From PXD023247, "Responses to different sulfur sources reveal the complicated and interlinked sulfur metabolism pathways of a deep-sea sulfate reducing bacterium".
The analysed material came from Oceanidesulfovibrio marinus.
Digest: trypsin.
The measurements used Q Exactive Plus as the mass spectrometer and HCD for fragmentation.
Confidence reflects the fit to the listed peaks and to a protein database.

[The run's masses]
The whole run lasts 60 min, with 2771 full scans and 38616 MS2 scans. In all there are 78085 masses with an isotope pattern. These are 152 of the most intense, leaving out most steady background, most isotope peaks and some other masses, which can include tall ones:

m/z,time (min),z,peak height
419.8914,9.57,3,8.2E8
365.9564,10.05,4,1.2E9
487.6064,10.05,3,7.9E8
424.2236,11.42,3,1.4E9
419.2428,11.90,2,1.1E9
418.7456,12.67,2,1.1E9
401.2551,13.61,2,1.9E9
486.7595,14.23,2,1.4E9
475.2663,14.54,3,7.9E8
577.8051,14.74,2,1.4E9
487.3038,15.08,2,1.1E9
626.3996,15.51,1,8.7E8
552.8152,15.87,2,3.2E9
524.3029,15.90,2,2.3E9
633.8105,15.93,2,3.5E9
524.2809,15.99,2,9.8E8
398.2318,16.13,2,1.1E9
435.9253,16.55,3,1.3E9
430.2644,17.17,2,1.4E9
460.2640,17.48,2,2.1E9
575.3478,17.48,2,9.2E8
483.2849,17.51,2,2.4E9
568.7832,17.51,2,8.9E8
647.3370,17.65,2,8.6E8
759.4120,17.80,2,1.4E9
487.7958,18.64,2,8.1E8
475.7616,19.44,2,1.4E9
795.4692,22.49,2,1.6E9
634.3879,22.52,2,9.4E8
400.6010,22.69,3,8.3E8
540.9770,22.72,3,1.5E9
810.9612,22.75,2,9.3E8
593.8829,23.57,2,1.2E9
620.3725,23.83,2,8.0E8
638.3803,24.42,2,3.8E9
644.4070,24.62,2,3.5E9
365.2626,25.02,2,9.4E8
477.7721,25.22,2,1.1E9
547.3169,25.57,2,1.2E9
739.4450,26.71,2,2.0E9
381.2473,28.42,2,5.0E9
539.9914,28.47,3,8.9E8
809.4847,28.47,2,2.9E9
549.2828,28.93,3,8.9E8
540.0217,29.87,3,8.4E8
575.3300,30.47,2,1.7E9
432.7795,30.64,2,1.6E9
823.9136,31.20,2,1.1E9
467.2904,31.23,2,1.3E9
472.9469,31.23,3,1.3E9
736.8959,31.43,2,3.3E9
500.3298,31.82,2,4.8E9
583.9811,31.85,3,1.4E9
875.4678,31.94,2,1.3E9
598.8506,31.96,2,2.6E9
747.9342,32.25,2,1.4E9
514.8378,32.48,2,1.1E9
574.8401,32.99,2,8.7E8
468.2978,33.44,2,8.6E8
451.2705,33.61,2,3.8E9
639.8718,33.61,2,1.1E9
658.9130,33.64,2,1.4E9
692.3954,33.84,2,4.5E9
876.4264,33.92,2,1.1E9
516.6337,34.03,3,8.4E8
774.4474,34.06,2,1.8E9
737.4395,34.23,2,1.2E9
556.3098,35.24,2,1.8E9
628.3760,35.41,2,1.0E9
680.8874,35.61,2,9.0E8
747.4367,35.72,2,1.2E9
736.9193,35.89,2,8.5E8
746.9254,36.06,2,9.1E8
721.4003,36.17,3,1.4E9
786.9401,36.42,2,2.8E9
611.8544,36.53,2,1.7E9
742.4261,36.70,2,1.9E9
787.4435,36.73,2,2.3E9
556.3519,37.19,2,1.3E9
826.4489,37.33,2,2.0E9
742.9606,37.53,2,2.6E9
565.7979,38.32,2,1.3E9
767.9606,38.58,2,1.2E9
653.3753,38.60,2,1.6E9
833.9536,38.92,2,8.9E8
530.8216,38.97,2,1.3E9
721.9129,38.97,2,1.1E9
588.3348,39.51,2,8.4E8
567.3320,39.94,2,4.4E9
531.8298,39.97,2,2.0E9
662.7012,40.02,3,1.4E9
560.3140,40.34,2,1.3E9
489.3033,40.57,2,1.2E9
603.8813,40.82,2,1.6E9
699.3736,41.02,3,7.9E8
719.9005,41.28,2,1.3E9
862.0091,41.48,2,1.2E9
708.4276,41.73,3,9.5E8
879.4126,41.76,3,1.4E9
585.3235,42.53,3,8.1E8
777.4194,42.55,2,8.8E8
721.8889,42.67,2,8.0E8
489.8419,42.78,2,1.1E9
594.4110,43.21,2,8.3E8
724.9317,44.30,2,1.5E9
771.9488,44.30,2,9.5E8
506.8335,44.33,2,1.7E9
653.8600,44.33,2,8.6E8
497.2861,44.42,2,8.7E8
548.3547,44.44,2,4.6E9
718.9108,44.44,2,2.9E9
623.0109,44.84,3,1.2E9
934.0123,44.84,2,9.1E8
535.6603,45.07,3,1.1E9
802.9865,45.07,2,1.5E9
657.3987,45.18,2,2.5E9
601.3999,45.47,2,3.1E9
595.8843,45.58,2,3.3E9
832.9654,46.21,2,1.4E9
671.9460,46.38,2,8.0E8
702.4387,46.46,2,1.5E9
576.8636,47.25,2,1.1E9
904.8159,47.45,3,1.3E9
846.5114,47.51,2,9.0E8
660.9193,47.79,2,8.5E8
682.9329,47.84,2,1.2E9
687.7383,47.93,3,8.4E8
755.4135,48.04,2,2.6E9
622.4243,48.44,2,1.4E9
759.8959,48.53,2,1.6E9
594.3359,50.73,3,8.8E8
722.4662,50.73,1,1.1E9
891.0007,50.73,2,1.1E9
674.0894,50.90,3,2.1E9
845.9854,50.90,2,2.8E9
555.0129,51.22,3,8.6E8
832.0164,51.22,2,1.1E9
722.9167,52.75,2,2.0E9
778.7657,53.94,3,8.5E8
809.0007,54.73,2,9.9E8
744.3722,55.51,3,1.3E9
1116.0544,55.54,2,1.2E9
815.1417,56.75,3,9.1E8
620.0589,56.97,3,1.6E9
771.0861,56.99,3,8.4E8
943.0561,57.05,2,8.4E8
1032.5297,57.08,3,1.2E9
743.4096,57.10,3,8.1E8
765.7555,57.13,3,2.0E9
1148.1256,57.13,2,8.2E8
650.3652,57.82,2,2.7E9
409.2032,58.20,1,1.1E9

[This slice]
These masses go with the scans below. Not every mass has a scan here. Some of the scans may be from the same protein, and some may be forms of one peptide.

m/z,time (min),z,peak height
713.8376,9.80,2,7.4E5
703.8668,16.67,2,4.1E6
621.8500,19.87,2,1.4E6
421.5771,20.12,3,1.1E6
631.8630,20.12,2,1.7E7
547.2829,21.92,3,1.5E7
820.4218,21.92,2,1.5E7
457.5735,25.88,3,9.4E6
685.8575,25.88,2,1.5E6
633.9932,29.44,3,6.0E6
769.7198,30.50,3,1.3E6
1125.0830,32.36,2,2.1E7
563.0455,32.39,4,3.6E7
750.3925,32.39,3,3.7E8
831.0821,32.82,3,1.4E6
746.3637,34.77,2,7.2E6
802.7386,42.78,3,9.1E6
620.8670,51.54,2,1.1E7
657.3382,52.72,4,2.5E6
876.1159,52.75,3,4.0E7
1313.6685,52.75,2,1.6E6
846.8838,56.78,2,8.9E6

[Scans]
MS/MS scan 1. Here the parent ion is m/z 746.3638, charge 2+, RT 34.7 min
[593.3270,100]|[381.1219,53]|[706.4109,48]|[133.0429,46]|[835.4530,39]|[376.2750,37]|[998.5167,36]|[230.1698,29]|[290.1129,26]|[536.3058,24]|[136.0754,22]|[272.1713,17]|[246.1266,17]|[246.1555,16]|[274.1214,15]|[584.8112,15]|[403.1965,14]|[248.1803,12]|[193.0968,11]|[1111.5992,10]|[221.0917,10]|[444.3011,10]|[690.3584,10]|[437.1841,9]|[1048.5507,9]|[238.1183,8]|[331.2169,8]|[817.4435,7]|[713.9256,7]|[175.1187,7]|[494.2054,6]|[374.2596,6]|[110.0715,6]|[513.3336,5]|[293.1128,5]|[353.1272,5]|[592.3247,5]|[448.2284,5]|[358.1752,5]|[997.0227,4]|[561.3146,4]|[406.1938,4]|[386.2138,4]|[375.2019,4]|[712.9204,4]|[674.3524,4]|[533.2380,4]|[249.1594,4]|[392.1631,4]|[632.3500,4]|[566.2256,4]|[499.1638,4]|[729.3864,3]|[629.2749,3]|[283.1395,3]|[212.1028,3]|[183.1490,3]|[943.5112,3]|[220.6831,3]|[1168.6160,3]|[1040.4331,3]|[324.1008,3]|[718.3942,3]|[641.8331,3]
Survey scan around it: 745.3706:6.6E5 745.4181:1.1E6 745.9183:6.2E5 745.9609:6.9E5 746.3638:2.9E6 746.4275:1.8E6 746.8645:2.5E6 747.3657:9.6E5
Ion assignments: 376.2750 is y1; 536.3058 is y2; 593.3270 is y3; 706.4109 is y4; 835.4530 is y5; 998.5167 is y6; 1111.5992 is y7; 221.0917 is b2; 381.1219 is b3; 494.2054 is b4; 817.4435 is y5-H2O; 193.0968 is a2; 353.1272 is a3; 246.1266 is C(+57.02)L-CO internal; 274.1214 is C(+57.02)L internal; 293.1128 is YE internal; 324.1008 is YC(+57.02) internal; 406.1938 is LYE internal; 437.1841 is YC(+57.02)L internal; 566.2256 is C(+57.02)LYE internal; 133.0429 is immonium C(cam); 136.0754 is immonium Y; 230.1698 is tag ion
Potential peptides:
1) GYC(+57.02)LYELGC(+57.02)K(+229.16), probability 99%

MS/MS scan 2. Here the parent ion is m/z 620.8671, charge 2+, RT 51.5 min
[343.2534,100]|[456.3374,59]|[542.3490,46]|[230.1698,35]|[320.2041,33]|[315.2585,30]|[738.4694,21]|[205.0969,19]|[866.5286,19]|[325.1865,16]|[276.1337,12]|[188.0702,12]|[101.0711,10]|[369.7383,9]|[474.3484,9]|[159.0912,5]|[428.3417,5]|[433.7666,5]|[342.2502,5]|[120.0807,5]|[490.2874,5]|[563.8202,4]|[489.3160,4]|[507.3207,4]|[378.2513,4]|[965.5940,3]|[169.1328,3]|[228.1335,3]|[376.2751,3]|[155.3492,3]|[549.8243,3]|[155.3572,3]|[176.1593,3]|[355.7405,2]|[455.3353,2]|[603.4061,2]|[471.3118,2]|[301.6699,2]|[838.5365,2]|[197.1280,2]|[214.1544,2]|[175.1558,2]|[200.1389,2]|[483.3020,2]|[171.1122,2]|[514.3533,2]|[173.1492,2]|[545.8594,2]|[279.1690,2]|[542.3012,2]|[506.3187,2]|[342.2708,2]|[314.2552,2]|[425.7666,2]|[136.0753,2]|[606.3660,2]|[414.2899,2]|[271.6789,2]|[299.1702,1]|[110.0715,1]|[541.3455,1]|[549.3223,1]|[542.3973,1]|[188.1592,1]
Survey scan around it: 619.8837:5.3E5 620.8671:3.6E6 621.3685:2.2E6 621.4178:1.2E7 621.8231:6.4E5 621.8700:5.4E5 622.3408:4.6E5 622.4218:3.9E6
Ion assignments: 205.0969 is y1; 276.1337 is y2; 343.2534 is b1; 414.2899 is b2; 471.3118 is b3; 542.3490 is b4; 738.4694 is b6; 866.5286 is b7; 965.5940 is b8; 315.2585 is a1; 514.3533 is a4; 838.5365 is a7; 169.1328 is PV-CO internal; 171.1122 is VA internal; 197.1280 is PV internal; 200.1389 is VQ-CO internal; 228.1335 is VQ internal; 299.1702 is QVA internal; 325.1865 is PVQ internal; 101.0711 is immonium Q; 159.0912 is immonium W; 230.1698 is tag ion
Potential peptides:
1) (+229.16)-LAGAPVQVAW, probability 99%

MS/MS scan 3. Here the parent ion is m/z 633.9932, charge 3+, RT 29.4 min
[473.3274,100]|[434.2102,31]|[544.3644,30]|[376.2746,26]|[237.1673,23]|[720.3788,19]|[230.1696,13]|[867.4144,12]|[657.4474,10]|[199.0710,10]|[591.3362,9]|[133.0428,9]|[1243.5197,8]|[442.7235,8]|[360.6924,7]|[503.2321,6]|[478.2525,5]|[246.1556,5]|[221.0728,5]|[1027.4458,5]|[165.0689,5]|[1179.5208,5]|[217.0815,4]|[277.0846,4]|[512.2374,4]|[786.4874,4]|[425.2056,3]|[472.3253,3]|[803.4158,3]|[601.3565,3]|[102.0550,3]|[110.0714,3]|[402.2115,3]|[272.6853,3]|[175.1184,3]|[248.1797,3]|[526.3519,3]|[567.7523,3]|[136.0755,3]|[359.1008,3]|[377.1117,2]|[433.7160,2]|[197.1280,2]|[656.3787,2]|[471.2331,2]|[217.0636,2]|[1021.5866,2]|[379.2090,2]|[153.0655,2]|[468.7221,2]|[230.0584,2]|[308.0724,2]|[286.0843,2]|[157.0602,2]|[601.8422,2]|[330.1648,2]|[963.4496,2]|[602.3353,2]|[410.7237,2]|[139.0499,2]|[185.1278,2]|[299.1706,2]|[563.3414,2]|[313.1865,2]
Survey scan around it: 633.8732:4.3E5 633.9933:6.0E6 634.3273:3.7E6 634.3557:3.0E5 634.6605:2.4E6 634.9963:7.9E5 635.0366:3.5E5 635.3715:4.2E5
Ion assignments: 376.2746 is y1; 473.3274 is y2; 237.1673 is y2++; 544.3644 is y3; 272.6853 is y3++; 657.4474 is y4; 786.4874 is y5; 478.2525 is b2; 591.3362 is b3; 720.3788 is b4; 867.4144 is b5; 1027.4458 is b6; 1243.5197 is b8; 526.3519 is y3-H2O; 656.3787 is b4-CH4SO; 803.4158 is b5-CH4SO; 963.4496 is b6-CH4SO; 1179.5208 is b8-CH4SO; 563.3414 is a3; 185.1278 is IA internal; 199.0710 is SE-H2O internal; 217.0815 is SE internal; 277.0846 is EM(+15.99) internal; 308.0724 is M(+15.99)C(+57.02) internal; 330.1648 is SEI internal; 359.1008 is C(+57.02)SE-H2O internal; 377.1117 is C(+57.02)SE internal; 102.0550 is immonium E; 133.0428 is immonium C(cam); 230.1696 is tag ion
Potential peptides:
1) (+229.16)-TM(+15.99)LEM(+15.99)C(+57.02)SEIAPK(+229.16), probability 99%

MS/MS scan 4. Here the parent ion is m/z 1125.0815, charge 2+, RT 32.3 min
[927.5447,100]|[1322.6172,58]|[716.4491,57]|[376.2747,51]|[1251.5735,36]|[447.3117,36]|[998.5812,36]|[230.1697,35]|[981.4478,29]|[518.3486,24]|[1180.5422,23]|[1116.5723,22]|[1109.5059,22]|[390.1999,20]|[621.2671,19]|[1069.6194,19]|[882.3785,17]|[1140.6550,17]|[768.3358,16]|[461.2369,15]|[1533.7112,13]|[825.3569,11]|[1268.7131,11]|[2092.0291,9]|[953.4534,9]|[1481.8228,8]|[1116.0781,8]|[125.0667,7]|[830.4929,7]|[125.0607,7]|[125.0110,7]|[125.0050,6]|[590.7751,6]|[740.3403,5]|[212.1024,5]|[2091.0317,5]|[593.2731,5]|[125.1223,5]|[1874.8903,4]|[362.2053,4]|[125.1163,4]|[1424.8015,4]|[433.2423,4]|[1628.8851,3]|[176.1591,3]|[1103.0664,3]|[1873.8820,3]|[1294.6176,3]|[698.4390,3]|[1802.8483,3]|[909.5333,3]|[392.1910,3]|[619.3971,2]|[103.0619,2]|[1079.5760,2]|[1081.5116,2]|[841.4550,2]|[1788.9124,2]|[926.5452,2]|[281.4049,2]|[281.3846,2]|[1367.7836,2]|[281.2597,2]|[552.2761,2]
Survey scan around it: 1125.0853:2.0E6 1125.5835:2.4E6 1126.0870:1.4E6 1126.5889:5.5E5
Ion assignments: 376.2747 is y1; 447.3117 is y2; 518.3486 is y3; 619.3971 is y4; 716.4491 is y5; 830.4929 is y6; 927.5447 is y7; 998.5812 is y8; 1069.6194 is y9; 1140.6550 is y10; 1268.7131 is y11; 1367.7836 is y12; 1424.8015 is y13; 1481.8228 is y14; 1628.8851 is y15; 1788.9124 is y16; 390.1999 is b1; 461.2369 is b2; 621.2671 is b3; 768.3358 is b4; 825.3569 is b5; 882.3785 is b6; 981.4478 is b7; 1109.5059 is b8; 1180.5422 is b9; 1251.5735 is b10; 1322.6172 is b11; 1533.7112 is b13; 1802.8483 is b16; 1873.8820 is b17; 698.4390 is y5-H2O; 909.5333 is y7-H2O; 362.2053 is a1; 433.2423 is a2; 593.2731 is a3; 740.3403 is a4; 953.4534 is a7; 1081.5116 is a8; 1294.6176 is a11; 1116.0781 is p-H2O++; 1116.5723 is p-NH3++; 212.1024 is PN internal; 552.2761 is PNPTAA internal; 230.1697 is tag ion; 1874.8903 is b17 13C
Potential peptides:
1) (+229.16)-C(+57.02)AC(+57.02)FGGVQAAAPNPTAAK(+229.16), probability 99%

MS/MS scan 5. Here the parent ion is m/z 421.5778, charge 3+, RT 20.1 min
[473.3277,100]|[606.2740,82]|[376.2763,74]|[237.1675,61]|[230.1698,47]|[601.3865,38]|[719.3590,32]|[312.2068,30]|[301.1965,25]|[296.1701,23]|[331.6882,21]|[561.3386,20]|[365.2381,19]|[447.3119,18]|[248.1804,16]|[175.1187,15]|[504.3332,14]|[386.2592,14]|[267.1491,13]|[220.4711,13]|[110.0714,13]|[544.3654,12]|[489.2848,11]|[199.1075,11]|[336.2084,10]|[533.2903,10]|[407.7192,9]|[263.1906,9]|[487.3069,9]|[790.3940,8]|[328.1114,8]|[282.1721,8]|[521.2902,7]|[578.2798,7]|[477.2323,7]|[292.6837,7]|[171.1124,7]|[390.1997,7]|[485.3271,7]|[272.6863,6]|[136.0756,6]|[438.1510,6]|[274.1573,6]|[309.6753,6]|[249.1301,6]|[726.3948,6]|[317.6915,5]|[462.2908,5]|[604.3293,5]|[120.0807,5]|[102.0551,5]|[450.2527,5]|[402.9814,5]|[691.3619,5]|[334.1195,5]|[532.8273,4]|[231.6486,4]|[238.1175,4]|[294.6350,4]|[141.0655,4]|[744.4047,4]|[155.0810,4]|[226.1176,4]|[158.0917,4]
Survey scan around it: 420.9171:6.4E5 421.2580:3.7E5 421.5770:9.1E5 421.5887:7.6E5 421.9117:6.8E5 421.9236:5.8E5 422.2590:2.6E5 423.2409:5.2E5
Relative to scan 3, the neutral mass is about 637.25 Da lighter. The peaks in common include that scan's y1, y2, y2++, y3 and y3++. Moved by the same mass: scan 3's b6 to 390.1997 (b1 here), b8 to 606.2740 (b3 here).
Ion assignments: 376.2763 is y1; 473.3277 is y2; 237.1675 is y2++; 544.3654 is y3; 272.6863 is y3++; 390.1997 is b1; 477.2323 is b2; 606.2740 is b3; 719.3590 is b4; 790.3940 is b5; 578.2798 is a3; 691.3619 is a4; 102.0551 is immonium E; 230.1698 is tag ion
Potential peptides:
1) (+229.16)-C(+57.02)SEIAPK(+229.16), probability 98%

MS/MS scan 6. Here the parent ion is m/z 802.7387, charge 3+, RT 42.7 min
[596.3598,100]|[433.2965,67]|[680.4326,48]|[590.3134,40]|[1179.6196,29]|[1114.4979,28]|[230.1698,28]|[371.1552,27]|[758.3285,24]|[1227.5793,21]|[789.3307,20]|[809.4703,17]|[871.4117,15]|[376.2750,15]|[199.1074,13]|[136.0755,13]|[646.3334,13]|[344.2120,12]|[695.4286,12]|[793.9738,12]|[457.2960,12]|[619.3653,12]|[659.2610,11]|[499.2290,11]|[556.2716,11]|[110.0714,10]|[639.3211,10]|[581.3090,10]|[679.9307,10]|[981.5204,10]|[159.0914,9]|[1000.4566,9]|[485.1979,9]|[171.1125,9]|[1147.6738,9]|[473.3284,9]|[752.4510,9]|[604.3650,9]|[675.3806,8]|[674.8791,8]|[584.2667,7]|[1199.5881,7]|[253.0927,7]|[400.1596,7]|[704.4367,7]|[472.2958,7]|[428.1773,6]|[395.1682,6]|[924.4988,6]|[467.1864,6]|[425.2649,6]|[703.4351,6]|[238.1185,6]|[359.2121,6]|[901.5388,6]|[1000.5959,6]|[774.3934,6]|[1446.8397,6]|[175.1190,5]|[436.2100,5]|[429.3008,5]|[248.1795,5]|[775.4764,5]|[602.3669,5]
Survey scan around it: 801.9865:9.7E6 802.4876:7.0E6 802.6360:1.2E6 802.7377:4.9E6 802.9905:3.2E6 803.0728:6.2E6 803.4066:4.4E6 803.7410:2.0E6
Ion assignments: 376.2750 is y1; 433.2965 is y2; 596.3598 is y3; 695.4286 is y4; 752.4510 is y5; 809.4703 is y6; 924.4988 is y7; 981.5204 is y8; 1179.6196 is y10; 590.3134 is y10++; 253.0927 is b2; 400.1596 is b3; 499.2290 is b4; 659.2610 is b5; 758.3285 is b6; 871.4117 is b7; 436.2100 is b7++; 1000.4566 is b8; 1114.4979 is b10; 1227.5793 is b11; 581.3090 is y10-H2O++; 1199.5881 is a11; 171.1125 is GL internal; 199.1074 is PT internal; 371.1552 is PTGD internal; 428.1773 is PTGDG internal; 485.1979 is PTGDGG internal; 110.0714 is immonium H; 136.0755 is immonium Y; 230.1698 is tag ion
Potential peptides:
1) HDFVC(+57.02)VIEGGLPTGDGGVYGK(+229.16), probability 99%

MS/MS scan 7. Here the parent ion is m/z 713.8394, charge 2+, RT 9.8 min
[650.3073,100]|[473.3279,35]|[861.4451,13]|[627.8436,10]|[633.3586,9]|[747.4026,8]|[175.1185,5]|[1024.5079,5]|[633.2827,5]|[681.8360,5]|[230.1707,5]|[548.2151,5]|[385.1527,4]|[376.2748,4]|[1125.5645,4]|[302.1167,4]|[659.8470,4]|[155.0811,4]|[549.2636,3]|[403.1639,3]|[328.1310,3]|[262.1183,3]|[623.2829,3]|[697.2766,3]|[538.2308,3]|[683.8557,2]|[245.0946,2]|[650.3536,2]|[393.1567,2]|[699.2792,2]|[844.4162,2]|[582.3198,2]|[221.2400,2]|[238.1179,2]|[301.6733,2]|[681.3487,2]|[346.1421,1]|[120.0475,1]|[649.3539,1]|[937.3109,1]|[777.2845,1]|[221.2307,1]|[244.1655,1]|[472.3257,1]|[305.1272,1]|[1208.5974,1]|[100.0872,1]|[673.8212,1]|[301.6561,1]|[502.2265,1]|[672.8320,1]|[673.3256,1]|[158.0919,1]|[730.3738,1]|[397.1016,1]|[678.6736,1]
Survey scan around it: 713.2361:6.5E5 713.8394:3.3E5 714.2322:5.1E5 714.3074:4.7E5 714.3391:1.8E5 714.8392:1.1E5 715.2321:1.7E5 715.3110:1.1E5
Ion assignments: 376.2748 is y1; 473.3279 is y2; 633.3586 is y3; 747.4026 is y4; 861.4451 is y5; 1024.5079 is y6; 1125.5645 is y7; 155.0811 is b2; 302.1167 is b3; 403.1639 is b4; 730.3738 is y4-NH3; 844.4162 is y5-NH3; 1208.5974 is y8-CH4SO; 238.1179 is b3-CH4SO; 385.1527 is b4-H2O; 502.2265 is b5-CH4SO; 548.2151 is b5-H2O; 777.2845 is b7-NH3; 937.3109 is b8-NH3; 681.8360 is p-CH4SO++; 328.1310 is PM(+15.99)T-H2O internal; 346.1421 is PM(+15.99)T internal; 230.1707 is tag ion
Potential peptides:
1) GPM(+15.99)TYNNC(+57.02)PK(+229.16), probability 99%

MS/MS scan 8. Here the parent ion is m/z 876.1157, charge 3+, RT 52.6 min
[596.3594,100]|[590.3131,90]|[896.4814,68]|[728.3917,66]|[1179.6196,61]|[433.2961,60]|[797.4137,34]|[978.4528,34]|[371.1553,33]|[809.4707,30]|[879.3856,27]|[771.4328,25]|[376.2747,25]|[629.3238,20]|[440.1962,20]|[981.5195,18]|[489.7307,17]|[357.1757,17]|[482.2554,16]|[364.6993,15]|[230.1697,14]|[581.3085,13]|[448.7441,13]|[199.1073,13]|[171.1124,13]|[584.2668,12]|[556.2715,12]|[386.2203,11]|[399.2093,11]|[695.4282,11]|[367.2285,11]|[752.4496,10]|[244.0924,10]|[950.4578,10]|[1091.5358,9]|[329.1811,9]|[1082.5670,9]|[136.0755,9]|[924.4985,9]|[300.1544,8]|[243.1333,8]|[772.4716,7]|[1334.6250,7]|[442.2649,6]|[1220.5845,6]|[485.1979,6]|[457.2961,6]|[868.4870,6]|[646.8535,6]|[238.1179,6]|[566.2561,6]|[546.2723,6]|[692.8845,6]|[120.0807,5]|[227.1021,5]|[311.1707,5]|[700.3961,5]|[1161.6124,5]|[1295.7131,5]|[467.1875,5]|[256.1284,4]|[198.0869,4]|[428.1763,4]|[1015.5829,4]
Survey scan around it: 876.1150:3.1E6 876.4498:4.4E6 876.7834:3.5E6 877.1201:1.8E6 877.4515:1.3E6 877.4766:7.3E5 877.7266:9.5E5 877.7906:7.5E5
Compared with scan 6, the neutral mass is about 220.13 Da heavier. Shared peaks include scan 6's y3, y4, y5, y6, y7, y8, y10 and y10++. Shifted by that mass, divided by the ion's charge: that scan's b5 to 879.3856, b6 to 978.4528, b7 to 1091.5358, b7++ to 546.2723, b8 to 1220.5845.
Ion assignments: 376.2747 is y1; 433.2961 is y2; 596.3594 is y3; 695.4282 is y4; 752.4496 is y5; 809.4707 is y6; 924.4985 is y7; 981.5195 is y8; 1082.5670 is y9; 1179.6196 is y10; 590.3131 is y10++; 646.8535 is y11++; 367.2285 is b1; 482.2554 is b2; 629.3238 is b3; 728.3917 is b4; 364.6993 is b4++; 879.3856 is b5; 440.1962 is b5++; 978.4528 is b6; 489.7307 is b6++; 1091.5358 is b7; 546.2723 is b7++; 1220.5845 is b8; 1334.6250 is b10; 1161.6124 is y10-H2O; 581.3085 is y10-H2O++; 700.3961 is a4; 950.4578 is a6; 171.1124 is GL internal; 199.1073 is PT internal; 238.1179 is PTG-H2O internal; 243.1333 is IE internal; 244.0924 is EGG internal; 256.1284 is PTG internal; 300.1544 is IEG internal; 357.1757 is IEGG internal; 371.1553 is PTGD internal; 428.1763 is PTGDG internal; 485.1979 is PTGDGG internal; 120.0807 is immonium F; 136.0755 is immonium Y; 230.1697 is tag ion
Potential peptides:
1) (+229.16)-HDFVC(+47.98)VIEGGLPTGDGGVYGK(+229.16), probability 90%

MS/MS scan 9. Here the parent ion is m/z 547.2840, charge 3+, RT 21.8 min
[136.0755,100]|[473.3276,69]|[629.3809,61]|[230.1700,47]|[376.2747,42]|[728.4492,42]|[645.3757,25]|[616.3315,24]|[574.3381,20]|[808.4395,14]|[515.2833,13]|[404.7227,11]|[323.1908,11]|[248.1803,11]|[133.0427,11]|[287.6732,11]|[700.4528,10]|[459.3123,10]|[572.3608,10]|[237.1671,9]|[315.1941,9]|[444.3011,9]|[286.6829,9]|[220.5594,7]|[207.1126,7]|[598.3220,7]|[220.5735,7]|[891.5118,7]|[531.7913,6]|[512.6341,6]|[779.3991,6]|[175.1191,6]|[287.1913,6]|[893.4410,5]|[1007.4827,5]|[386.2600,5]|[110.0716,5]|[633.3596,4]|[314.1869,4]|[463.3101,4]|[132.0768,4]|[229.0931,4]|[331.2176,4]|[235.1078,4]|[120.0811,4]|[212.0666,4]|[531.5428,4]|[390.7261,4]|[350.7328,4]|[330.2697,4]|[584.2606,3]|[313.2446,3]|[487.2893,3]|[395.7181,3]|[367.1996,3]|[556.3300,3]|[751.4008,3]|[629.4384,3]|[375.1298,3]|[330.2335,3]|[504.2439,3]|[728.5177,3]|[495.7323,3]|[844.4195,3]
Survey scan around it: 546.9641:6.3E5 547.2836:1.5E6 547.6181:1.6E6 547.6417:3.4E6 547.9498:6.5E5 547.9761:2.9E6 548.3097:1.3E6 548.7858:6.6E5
Against scan 7, this peptide measures about 213.17 Da heavier. Shared peaks include scan 7's y1, y2 and y3. Shifted by that mass: that scan's b3 to 515.2833, b4 to 616.3315.
Ion assignments: 376.2747 is y1; 473.3276 is y2; 237.1671 is y2++; 633.3596 is y3; 287.1913 is b1; 515.2833 is b3; 616.3315 is b4; 779.3991 is b5; 893.4410 is b6; 1007.4827 is b7; 844.4195 is y5-NH3; 504.2439 is y6-NH3++; 598.3220 is b4-H2O; 487.2893 is a3; 751.4008 is a5; 133.0427 is immonium C(cam); 136.0755 is immonium Y; 230.1700 is tag ion
Potential peptides:
1) (+229.16)-GPMTYNNC(+57.02)PK(+229.16), probability 99%

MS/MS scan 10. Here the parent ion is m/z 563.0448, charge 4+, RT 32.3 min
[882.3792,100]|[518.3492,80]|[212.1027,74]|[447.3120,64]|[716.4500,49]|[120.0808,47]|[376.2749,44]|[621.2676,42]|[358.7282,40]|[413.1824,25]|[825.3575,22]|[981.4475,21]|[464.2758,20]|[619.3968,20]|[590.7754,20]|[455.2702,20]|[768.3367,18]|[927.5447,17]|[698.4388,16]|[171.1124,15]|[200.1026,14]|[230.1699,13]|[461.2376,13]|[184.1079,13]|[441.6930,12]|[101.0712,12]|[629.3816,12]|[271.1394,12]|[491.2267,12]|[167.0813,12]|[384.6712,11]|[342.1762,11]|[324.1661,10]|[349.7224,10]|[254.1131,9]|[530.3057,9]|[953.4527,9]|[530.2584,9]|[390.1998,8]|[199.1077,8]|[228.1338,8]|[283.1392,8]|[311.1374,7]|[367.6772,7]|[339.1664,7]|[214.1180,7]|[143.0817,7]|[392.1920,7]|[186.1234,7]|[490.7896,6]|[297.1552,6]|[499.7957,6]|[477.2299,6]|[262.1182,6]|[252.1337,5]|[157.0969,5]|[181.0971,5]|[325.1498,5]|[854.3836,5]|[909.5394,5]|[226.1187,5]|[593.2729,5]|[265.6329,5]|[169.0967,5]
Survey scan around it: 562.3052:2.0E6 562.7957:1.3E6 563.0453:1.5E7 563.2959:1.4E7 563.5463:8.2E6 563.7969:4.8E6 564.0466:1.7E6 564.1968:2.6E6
The same neutral mass as scan 4, in a different charge state and at about the same time. The peaks in common include that scan's b6, b7, y1, y2, y3, y4, y5 and y7.
Ion assignments: 376.2749 is y1; 447.3120 is y2; 518.3492 is y3; 619.3968 is y4; 716.4500 is y5; 358.7282 is y5++; 927.5447 is y7; 464.2758 is y7++; 499.7957 is y8++; 390.1998 is b1; 461.2376 is b2; 621.2676 is b3; 768.3367 is b4; 825.3575 is b5; 882.3792 is b6; 981.4475 is b7; 698.4388 is y5-H2O; 349.7224 is y5-H2O++; 909.5394 is y7-H2O; 455.2702 is y7-H2O++; 490.7896 is y8-H2O++; 593.2729 is a3; 854.3836 is a6; 953.4527 is a7; 143.0817 is AA internal; 157.0969 is GV internal; 169.0967 is AP internal; 171.1124 is PT-CO internal; 181.0971 is PT-H2O internal; 184.1079 is PN-CO internal; 199.1077 is PT internal; 200.1026 is QA internal; 212.1027 is PN internal; 214.1180 is GGV internal; 228.1338 is VQ internal; 262.1182 is FGG internal; 271.1394 is QAA internal; 283.1392 is APN internal; 342.1762 is GGVQ internal; 101.0712 is immonium Q; 120.0808 is immonium F; 230.1699 is tag ion
Potential peptides:
1) (+229.16)-C(+57.02)AC(+57.02)FGGVQAAAPNPTAAK(+229.16), probability 99%

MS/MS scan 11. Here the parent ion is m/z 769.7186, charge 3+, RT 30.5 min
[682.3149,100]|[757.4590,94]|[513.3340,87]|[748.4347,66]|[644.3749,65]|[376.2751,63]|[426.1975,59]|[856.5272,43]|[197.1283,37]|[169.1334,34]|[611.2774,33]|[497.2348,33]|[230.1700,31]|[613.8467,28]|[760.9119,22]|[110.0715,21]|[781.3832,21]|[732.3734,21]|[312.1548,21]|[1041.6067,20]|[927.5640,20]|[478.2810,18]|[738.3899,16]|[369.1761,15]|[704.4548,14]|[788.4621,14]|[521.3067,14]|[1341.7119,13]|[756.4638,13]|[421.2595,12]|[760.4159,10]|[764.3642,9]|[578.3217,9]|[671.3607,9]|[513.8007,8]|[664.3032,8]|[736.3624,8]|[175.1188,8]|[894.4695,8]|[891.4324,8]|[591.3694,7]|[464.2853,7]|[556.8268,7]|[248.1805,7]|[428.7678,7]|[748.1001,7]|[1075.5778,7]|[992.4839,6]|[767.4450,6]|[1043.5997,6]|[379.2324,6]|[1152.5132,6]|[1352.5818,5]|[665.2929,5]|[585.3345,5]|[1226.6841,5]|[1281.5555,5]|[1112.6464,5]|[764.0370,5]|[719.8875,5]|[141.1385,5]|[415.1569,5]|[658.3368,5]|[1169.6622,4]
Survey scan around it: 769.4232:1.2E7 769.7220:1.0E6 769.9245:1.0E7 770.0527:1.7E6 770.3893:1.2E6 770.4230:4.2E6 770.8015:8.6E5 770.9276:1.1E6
Ion assignments: 175.1188 is y1; 891.4324 is y8; 992.4839 is y9; 1152.5132 is y10; 1281.5555 is y11; 1352.5818 is y12; 591.3694 is b3; 704.4548 is b4; 421.2595 is b5++; 478.2810 is b6++; 513.8007 is b7++; 578.3217 is b8++; 658.3368 is b9++; 764.0370 is p-NH3+++; 110.0715 is immonium H; 230.1700 is tag ion
Potential peptides:
1) (+229.16)-VVYLHNAEC(+57.02)TGC(+57.02)SEAVLR, probability 90%

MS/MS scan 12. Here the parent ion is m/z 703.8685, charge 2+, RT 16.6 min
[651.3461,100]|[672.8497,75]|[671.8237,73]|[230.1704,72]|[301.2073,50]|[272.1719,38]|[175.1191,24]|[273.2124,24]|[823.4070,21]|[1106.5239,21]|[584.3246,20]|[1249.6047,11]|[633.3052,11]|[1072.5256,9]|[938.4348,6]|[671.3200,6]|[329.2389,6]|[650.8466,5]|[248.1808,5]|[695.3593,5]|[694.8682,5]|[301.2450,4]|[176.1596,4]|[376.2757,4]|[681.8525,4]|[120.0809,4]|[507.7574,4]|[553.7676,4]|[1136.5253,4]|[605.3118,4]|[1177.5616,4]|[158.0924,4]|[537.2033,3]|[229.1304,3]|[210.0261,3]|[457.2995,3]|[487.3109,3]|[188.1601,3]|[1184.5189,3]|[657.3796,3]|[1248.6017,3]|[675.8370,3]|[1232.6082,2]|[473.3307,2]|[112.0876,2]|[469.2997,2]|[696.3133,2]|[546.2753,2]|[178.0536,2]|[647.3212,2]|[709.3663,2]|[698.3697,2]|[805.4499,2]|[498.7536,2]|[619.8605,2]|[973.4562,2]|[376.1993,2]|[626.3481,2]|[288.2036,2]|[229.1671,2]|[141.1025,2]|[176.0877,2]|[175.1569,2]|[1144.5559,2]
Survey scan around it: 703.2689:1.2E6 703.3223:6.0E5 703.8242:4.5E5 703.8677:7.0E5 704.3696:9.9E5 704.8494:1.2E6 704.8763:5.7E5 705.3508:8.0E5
Ion assignments: 175.1191 is y1; 709.3663 is y6; 823.4070 is y7; 938.4348 is y8; 1106.5239 is y10; 553.7676 is y10++; 301.2073 is b1; 469.2997 is b3; 584.3246 is b4; 698.3697 is b5; 1232.6082 is b10; 158.0924 is y1-NH3; 229.1304 is y2-NH3; 376.1993 is y3-NH3; 1144.5559 is b9-NH3; 273.2124 is a1; 694.8682 is p-H2O++; 695.3593 is p-NH3++; 112.0876 is immonium R-NH3; 120.0809 is immonium F; 230.1704 is tag ion
Potential peptides:
1) (+229.16)-APAN(+0.98)NTNTFAR, probability 98%

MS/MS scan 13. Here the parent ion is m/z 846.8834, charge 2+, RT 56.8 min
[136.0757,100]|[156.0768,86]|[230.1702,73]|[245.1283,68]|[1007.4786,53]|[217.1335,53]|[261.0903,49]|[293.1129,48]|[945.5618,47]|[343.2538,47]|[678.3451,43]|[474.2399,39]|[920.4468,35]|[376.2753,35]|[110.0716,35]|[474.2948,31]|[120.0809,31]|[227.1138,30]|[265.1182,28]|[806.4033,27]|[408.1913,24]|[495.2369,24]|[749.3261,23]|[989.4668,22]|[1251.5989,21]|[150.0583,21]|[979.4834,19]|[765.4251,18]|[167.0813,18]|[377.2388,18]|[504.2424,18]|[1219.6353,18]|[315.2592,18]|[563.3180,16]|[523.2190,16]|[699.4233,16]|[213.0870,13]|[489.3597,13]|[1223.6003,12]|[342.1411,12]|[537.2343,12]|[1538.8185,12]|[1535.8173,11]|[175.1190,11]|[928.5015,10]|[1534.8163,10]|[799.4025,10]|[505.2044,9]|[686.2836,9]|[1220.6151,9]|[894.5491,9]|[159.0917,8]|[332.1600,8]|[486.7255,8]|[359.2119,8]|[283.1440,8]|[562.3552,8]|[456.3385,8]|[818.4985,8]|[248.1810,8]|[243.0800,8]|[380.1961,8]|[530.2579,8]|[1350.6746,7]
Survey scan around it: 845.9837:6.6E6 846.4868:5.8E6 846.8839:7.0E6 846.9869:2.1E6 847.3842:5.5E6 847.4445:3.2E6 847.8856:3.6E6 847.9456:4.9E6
Ion assignments: 150.0583 is y1; 686.2836 is y5; 377.2388 is b1; 563.3180 is b2; 678.3451 is b3; 806.4033 is b4; 920.4468 is b5; 1007.4786 is b6; 1251.5989 is b8; 261.0903 is y2-H2O; 989.4668 is b6-H2O; 979.4834 is a6; 1223.6003 is a8; 332.1600 is SPF internal; 408.1913 is PFY internal; 537.2343 is PFYE internal; 120.0809 is immonium F; 136.0757 is immonium Y; 159.0917 is immonium W; 230.1702 is tag ion
Potential peptides:
1) (+229.16)-FWDQNSPFYEM, probability 99%

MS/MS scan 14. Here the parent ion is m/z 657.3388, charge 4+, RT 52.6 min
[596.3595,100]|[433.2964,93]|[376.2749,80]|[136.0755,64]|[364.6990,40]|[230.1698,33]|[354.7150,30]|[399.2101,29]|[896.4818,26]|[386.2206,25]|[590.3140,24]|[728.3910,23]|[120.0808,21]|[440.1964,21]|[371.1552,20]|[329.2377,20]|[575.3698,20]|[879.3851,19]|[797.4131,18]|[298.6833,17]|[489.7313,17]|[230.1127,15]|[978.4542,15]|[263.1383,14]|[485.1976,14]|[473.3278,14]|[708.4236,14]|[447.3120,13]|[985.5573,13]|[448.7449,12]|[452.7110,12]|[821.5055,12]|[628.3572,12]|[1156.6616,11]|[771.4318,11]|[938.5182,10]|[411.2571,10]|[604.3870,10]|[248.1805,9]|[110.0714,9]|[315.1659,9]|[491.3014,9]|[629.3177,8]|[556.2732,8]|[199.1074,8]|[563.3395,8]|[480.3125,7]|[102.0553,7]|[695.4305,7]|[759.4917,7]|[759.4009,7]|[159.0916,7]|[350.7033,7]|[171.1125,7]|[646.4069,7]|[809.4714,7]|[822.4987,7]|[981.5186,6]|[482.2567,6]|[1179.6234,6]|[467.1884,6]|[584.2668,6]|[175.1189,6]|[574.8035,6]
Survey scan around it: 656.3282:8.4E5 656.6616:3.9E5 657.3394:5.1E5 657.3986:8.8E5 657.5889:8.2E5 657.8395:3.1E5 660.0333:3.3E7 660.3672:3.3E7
Same neutral mass as scan 8, at another charge and at about the same time. The peaks in common include scan 8's y1, y2, y3, y4, y6, y8, y10 and y10++.
Ion assignments: 376.2749 is y1; 433.2964 is y2; 596.3595 is y3; 298.6833 is y3++; 695.4305 is y4; 809.4714 is y6; 981.5186 is y8; 1179.6234 is y10; 590.3140 is y10++; 482.2567 is b2; 629.3177 is b3; 315.1659 is b3++; 728.3910 is b4; 364.6990 is b4++; 879.3851 is b5; 440.1964 is b5++; 978.4542 is b6; 489.7313 is b6++; 171.1125 is GL internal; 199.1074 is PT internal; 263.1383 is VY internal; 371.1552 is PTGD internal; 485.1976 is PTGDGG internal; 102.0553 is immonium E; 110.0714 is immonium H; 120.0808 is immonium F; 136.0755 is immonium Y; 230.1698 is tag ion
Potential peptides:
1) (+229.16)-HDFVC(+47.98)VIEGGLPTGDGGVYGK(+229.16), probability 90%

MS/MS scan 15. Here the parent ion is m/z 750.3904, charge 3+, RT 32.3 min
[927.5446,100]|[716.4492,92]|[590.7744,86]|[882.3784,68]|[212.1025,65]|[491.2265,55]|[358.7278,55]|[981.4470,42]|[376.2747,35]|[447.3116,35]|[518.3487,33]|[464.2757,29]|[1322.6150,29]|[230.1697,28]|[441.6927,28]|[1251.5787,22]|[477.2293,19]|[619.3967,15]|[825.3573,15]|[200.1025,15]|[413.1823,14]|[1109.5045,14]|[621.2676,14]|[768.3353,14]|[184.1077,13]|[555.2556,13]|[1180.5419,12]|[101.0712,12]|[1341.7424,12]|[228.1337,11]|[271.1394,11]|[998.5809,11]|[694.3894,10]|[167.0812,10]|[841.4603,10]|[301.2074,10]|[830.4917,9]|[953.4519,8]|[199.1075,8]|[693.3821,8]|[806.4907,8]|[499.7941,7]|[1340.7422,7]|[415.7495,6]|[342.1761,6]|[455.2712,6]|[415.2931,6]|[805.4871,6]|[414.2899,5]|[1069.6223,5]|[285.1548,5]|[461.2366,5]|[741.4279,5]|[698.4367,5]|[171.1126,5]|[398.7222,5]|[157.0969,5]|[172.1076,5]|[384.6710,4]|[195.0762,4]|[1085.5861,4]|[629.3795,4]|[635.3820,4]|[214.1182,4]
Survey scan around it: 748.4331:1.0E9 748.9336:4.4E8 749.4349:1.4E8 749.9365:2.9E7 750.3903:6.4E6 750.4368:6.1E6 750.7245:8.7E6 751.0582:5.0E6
Same neutral mass as scan 10, at another charge and at about the same time. The peaks in common include scan 10's y2, y3, y4, y5, y5++, y7, y7++ and y8++.
Ion assignments: 376.2747 is y1; 447.3116 is y2; 518.3487 is y3; 619.3967 is y4; 716.4492 is y5; 358.7278 is y5++; 830.4917 is y6; 415.7495 is y6++; 927.5446 is y7; 464.2757 is y7++; 998.5809 is y8; 499.7941 is y8++; 1069.6223 is y9; 461.2366 is b2; 621.2676 is b3; 768.3353 is b4; 825.3573 is b5; 882.3784 is b6; 981.4470 is b7; 1109.5045 is b8; 1180.5419 is b9; 1251.5787 is b10; 1322.6150 is b11; 698.4367 is y5-H2O; 455.2712 is y7-H2O++; 953.4519 is a7; 157.0969 is GV internal; 171.1126 is PT-CO internal; 172.1076 is QA-CO internal; 184.1077 is PN-CO internal; 199.1075 is PT internal; 200.1025 is QA internal; 212.1025 is PN internal; 214.1182 is GGV internal; 228.1337 is VQ internal; 271.1394 is QAA internal; 285.1548 is GVQ internal; 342.1761 is GGVQ internal; 101.0712 is immonium Q; 230.1697 is tag ion
Potential peptides:
1) (+229.16)-C(+57.02)AC(+57.02)FGGVQAAAPNPTAAK(+229.16), probability 98%

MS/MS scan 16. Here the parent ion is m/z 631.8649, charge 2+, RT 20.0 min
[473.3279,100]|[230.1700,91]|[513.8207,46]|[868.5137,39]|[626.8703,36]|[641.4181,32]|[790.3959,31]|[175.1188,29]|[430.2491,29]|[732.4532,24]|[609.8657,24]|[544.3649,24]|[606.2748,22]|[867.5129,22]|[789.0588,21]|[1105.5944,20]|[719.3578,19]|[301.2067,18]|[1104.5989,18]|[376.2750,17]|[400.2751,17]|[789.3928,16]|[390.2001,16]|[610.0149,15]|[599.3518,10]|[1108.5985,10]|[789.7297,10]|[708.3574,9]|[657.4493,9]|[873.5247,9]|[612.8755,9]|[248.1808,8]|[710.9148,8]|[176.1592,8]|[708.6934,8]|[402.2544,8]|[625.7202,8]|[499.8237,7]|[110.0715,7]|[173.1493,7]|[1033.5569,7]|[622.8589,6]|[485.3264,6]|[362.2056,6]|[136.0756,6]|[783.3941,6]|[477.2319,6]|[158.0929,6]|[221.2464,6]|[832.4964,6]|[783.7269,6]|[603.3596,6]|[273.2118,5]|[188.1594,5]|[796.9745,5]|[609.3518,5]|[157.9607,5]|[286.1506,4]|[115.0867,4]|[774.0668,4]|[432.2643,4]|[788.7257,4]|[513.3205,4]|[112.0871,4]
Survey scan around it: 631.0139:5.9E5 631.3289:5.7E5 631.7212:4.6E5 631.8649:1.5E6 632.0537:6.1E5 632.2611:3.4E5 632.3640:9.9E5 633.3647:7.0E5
Same neutral mass as scan 5, in a different charge state and at about the same time. The peaks in common include scan 5's b1, b2, b3, b4, b5, y1, y2 and y3.
Ion assignments: 376.2750 is y1; 473.3279 is y2; 544.3649 is y3; 657.4493 is y4; 873.5247 is y6; 390.2001 is b1; 477.2319 is b2; 606.2748 is b3; 719.3578 is b4; 790.3959 is b5; 362.2056 is a1; 622.8589 is p-H2O++; 230.1700 is tag ion
Potential peptides:
1) (+229.16)-C(+57.02)SEIAPK(+229.16), probability 99%

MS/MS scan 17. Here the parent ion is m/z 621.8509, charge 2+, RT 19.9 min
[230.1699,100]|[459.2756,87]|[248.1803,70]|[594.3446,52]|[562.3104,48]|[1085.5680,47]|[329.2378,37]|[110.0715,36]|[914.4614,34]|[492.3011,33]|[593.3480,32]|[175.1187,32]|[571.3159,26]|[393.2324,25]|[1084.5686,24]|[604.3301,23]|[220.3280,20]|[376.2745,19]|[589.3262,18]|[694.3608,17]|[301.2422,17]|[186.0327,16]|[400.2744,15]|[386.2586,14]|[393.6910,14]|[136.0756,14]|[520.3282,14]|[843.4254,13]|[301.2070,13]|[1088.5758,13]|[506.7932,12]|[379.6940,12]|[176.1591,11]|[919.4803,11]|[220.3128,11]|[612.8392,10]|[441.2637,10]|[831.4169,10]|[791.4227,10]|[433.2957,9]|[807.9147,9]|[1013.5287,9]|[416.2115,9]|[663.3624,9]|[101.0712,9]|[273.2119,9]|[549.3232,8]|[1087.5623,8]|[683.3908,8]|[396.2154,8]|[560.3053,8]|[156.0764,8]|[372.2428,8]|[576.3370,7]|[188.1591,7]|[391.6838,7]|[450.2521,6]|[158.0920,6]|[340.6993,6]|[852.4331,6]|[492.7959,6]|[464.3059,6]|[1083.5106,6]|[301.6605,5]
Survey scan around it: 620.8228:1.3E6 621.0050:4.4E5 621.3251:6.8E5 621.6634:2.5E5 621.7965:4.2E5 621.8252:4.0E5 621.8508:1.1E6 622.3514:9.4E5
Ion assignments: 376.2745 is y1; 433.2957 is y2; 520.3282 is y3; 683.3908 is y4; 843.4254 is y5; 914.4614 is y6; 329.2378 is b1; 400.2744 is b2; 560.3053 is b3; 301.2422 is a1; 612.8392 is p-H2O++; 136.0756 is immonium Y; 230.1699 is tag ion
Potential peptides:
1) (+229.16)-VAC(+57.02)YSGK(+229.16), probability 99%

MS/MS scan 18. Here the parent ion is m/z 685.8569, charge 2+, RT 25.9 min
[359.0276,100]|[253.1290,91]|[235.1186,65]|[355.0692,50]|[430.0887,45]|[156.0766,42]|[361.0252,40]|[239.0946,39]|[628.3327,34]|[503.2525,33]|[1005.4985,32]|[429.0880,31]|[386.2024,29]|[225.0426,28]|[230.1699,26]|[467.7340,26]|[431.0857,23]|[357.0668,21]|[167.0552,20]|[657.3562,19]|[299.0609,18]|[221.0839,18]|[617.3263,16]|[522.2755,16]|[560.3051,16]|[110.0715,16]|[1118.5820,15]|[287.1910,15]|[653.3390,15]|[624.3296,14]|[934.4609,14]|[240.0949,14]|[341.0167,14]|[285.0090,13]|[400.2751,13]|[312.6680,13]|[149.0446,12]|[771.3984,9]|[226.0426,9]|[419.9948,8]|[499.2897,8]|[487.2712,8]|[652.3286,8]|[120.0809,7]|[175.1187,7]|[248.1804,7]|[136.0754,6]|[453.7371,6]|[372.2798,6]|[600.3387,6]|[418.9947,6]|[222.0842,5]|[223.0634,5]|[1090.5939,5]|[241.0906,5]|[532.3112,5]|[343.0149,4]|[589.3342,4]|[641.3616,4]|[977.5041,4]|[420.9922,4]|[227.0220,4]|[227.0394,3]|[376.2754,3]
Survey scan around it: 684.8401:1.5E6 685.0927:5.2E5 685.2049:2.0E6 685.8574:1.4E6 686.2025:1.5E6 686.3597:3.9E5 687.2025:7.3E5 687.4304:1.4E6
Ion assignments: 156.0766 is y1; 253.1290 is y2; 287.1910 is b1; 487.2712 is b3; 624.3296 is b4; 771.3984 is b5; 386.2024 is b5++; 934.4609 is b6; 467.7340 is b6++; 1005.4985 is b7; 503.2525 is b7++; 1118.5820 is b8; 235.1186 is y2-H2O; 977.5041 is a7; 1090.5939 is a8; 110.0715 is immonium H; 120.0809 is immonium F; 136.0754 is immonium Y; 230.1699 is tag ion
Potential peptides:
1) (+229.16)-GAEHFYAIPH, probability 99%

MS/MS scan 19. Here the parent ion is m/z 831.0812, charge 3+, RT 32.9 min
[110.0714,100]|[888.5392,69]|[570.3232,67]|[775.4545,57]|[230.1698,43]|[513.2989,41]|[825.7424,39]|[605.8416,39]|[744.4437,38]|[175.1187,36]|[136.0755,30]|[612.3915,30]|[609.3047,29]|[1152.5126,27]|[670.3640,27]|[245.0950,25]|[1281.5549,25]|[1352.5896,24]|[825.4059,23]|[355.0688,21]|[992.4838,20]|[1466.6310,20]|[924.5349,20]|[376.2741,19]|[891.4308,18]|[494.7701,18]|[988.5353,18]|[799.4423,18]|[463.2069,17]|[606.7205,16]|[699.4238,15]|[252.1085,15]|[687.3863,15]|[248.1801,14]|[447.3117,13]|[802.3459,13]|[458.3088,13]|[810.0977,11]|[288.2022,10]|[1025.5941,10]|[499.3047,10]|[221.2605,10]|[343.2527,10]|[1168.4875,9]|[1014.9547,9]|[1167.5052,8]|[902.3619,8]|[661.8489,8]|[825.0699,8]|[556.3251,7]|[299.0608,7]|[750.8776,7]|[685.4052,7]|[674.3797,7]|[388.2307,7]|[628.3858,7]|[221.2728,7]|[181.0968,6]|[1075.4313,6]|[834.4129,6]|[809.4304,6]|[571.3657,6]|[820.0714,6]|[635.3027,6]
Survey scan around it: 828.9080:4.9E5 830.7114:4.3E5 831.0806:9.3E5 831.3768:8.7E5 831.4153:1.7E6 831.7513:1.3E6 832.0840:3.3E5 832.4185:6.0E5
Compared with scan 11, this peptide measures about 184.09 Da heavier. Shared peaks include scan 11's y1, y8, y9, y10, y11 and y12. Moved by the same mass, divided by the ion's charge: that scan's b3 to 775.4545 (b5 here), b4 to 888.5392 (b6 here), b5++ to 513.2989 (b7++ here), b6++ to 570.3232 (b8++ here), b7++ to 605.8416 (b9++ here).
Ion assignments: 175.1187 is y1; 288.2022 is y2; 458.3088 is y4; 674.3797 is y6; 834.4129 is y7; 891.4308 is y8; 992.4838 is y9; 1152.5126 is y10; 1281.5549 is y11; 1352.5896 is y12; 1466.6310 is y13; 802.3459 is y14++; 612.3915 is b4; 775.4545 is b5; 888.5392 is b6; 1025.5941 is b7; 513.2989 is b7++; 570.3232 is b8++; 605.8416 is b9++; 670.3640 is b10++; 661.8489 is b10-NH3++; 825.0699 is p-H2O+++; 825.4059 is p-NH3+++; 252.1085 is HN internal; 110.0714 is immonium H; 136.0755 is immonium Y; 230.1698 is tag ion; 825.7424 is p-NH3+++ 13C
Potential peptides:
1) (+229.16)-PSVVYLHNAEC(+57.02)TGC(+57.02)SEAVLR, probability 99%

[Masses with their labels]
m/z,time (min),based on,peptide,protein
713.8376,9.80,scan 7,GPM(+15.99)TYNNC(+57.02)PK(+229.16),cytochrome-c3 hydrogenase (A0A6P1ZIM3)
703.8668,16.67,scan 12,(+229.16)-APAN(+0.98)NTNTFAR,Xanthine dehydrogenase family protein molybdopterin-binding subunit (A0ABX6NAW0)
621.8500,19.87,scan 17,(+229.16)-VAC(+57.02)YSGK(+229.16),Xanthine dehydrogenase family protein molybdopterin-binding subunit (A0ABX6NAW0)
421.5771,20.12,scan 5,(+229.16)-C(+57.02)SEIAPK(+229.16),cytochrome-c3 hydrogenase (A0A6P1ZIM3)
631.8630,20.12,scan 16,(+229.16)-C(+57.02)SEIAPK(+229.16),cytochrome-c3 hydrogenase (A0A6P1ZIM3)
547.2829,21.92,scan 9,(+229.16)-GPMTYNNC(+57.02)PK(+229.16),cytochrome-c3 hydrogenase (A0A6P1ZIM3)
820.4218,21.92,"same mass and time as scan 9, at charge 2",(+229.16)-GPMTYNNC(+57.02)PK(+229.16),cytochrome-c3 hydrogenase (A0A6P1ZIM3)
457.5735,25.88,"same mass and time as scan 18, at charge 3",(+229.16)-GAEHFYAIPH,Xanthine dehydrogenase family protein molybdopterin-binding subunit (A0ABX6NAW0)
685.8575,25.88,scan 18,(+229.16)-GAEHFYAIPH,Xanthine dehydrogenase family protein molybdopterin-binding subunit (A0ABX6NAW0)
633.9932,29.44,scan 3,(+229.16)-TM(+15.99)LEM(+15.99)C(+57.02)SEIAPK(+229.16),cytochrome-c3 hydrogenase (A0A6P1ZIM3)
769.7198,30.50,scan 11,(+229.16)-VVYLHNAEC(+57.02)TGC(+57.02)SEAVLR,cytochrome-c3 hydrogenase (A0A6P1ZIM3)
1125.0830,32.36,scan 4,(+229.16)-C(+57.02)AC(+57.02)FGGVQAAAPNPTAAK(+229.16),cytochrome-c3 hydrogenase (A0A6P1ZIM3)
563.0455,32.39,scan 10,(+229.16)-C(+57.02)AC(+57.02)FGGVQAAAPNPTAAK(+229.16),cytochrome-c3 hydrogenase (A0A6P1ZIM3)
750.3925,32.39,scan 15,(+229.16)-C(+57.02)AC(+57.02)FGGVQAAAPNPTAAK(+229.16),cytochrome-c3 hydrogenase (A0A6P1ZIM3)
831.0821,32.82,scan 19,(+229.16)-PSVVYLHNAEC(+57.02)TGC(+57.02)SEAVLR,cytochrome-c3 hydrogenase (A0A6P1ZIM3)
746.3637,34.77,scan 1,GYC(+57.02)LYELGC(+57.02)K(+229.16),cytochrome-c3 hydrogenase (A0A6P1ZIM3)
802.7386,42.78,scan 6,HDFVC(+57.02)VIEGGLPTGDGGVYGK(+229.16),cytochrome-c3 hydrogenase (A0A6P1ZIM3)
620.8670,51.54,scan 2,(+229.16)-LAGAPVQVAW,Xanthine dehydrogenase family protein molybdopterin-binding subunit (A0ABX6NAW0)
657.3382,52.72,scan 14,(+229.16)-HDFVC(+47.98)VIEGGLPTGDGGVYGK(+229.16),cytochrome-c3 hydrogenase (A0A6P1ZIM3)
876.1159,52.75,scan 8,(+229.16)-HDFVC(+47.98)VIEGGLPTGDGGVYGK(+229.16),cytochrome-c3 hydrogenase (A0A6P1ZIM3)
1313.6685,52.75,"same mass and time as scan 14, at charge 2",(+229.16)-HDFVC(+47.98)VIEGGLPTGDGGVYGK(+229.16),cytochrome-c3 hydrogenase (A0A6P1ZIM3)
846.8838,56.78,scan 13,(+229.16)-FWDQNSPFYEM,cytochrome-c3 hydrogenase (A0A6P1ZIM3)

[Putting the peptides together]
- Scans 1, 3, 4, 5, 6, 7, 8, 9, 10, 11, 13, 14, 15, 16 and 19: 9 peptides of cytochrome-c3 hydrogenase (DQK91_07030, A0A6P1ZIM3). These scans cover residues 57-76, 116-136, 141-152, 162-179, 261-280 and 304-314 of its 314 residues.
- Scans 2, 12, 17 and 18: 4 peptides of Xanthine dehydrogenase family protein molybdopterin-binding subunit (E8L03_01730, A0ABX6NAW0). These scans cover residues 126-132, 475-484, 527-536 and 561-571 of its 773 residues.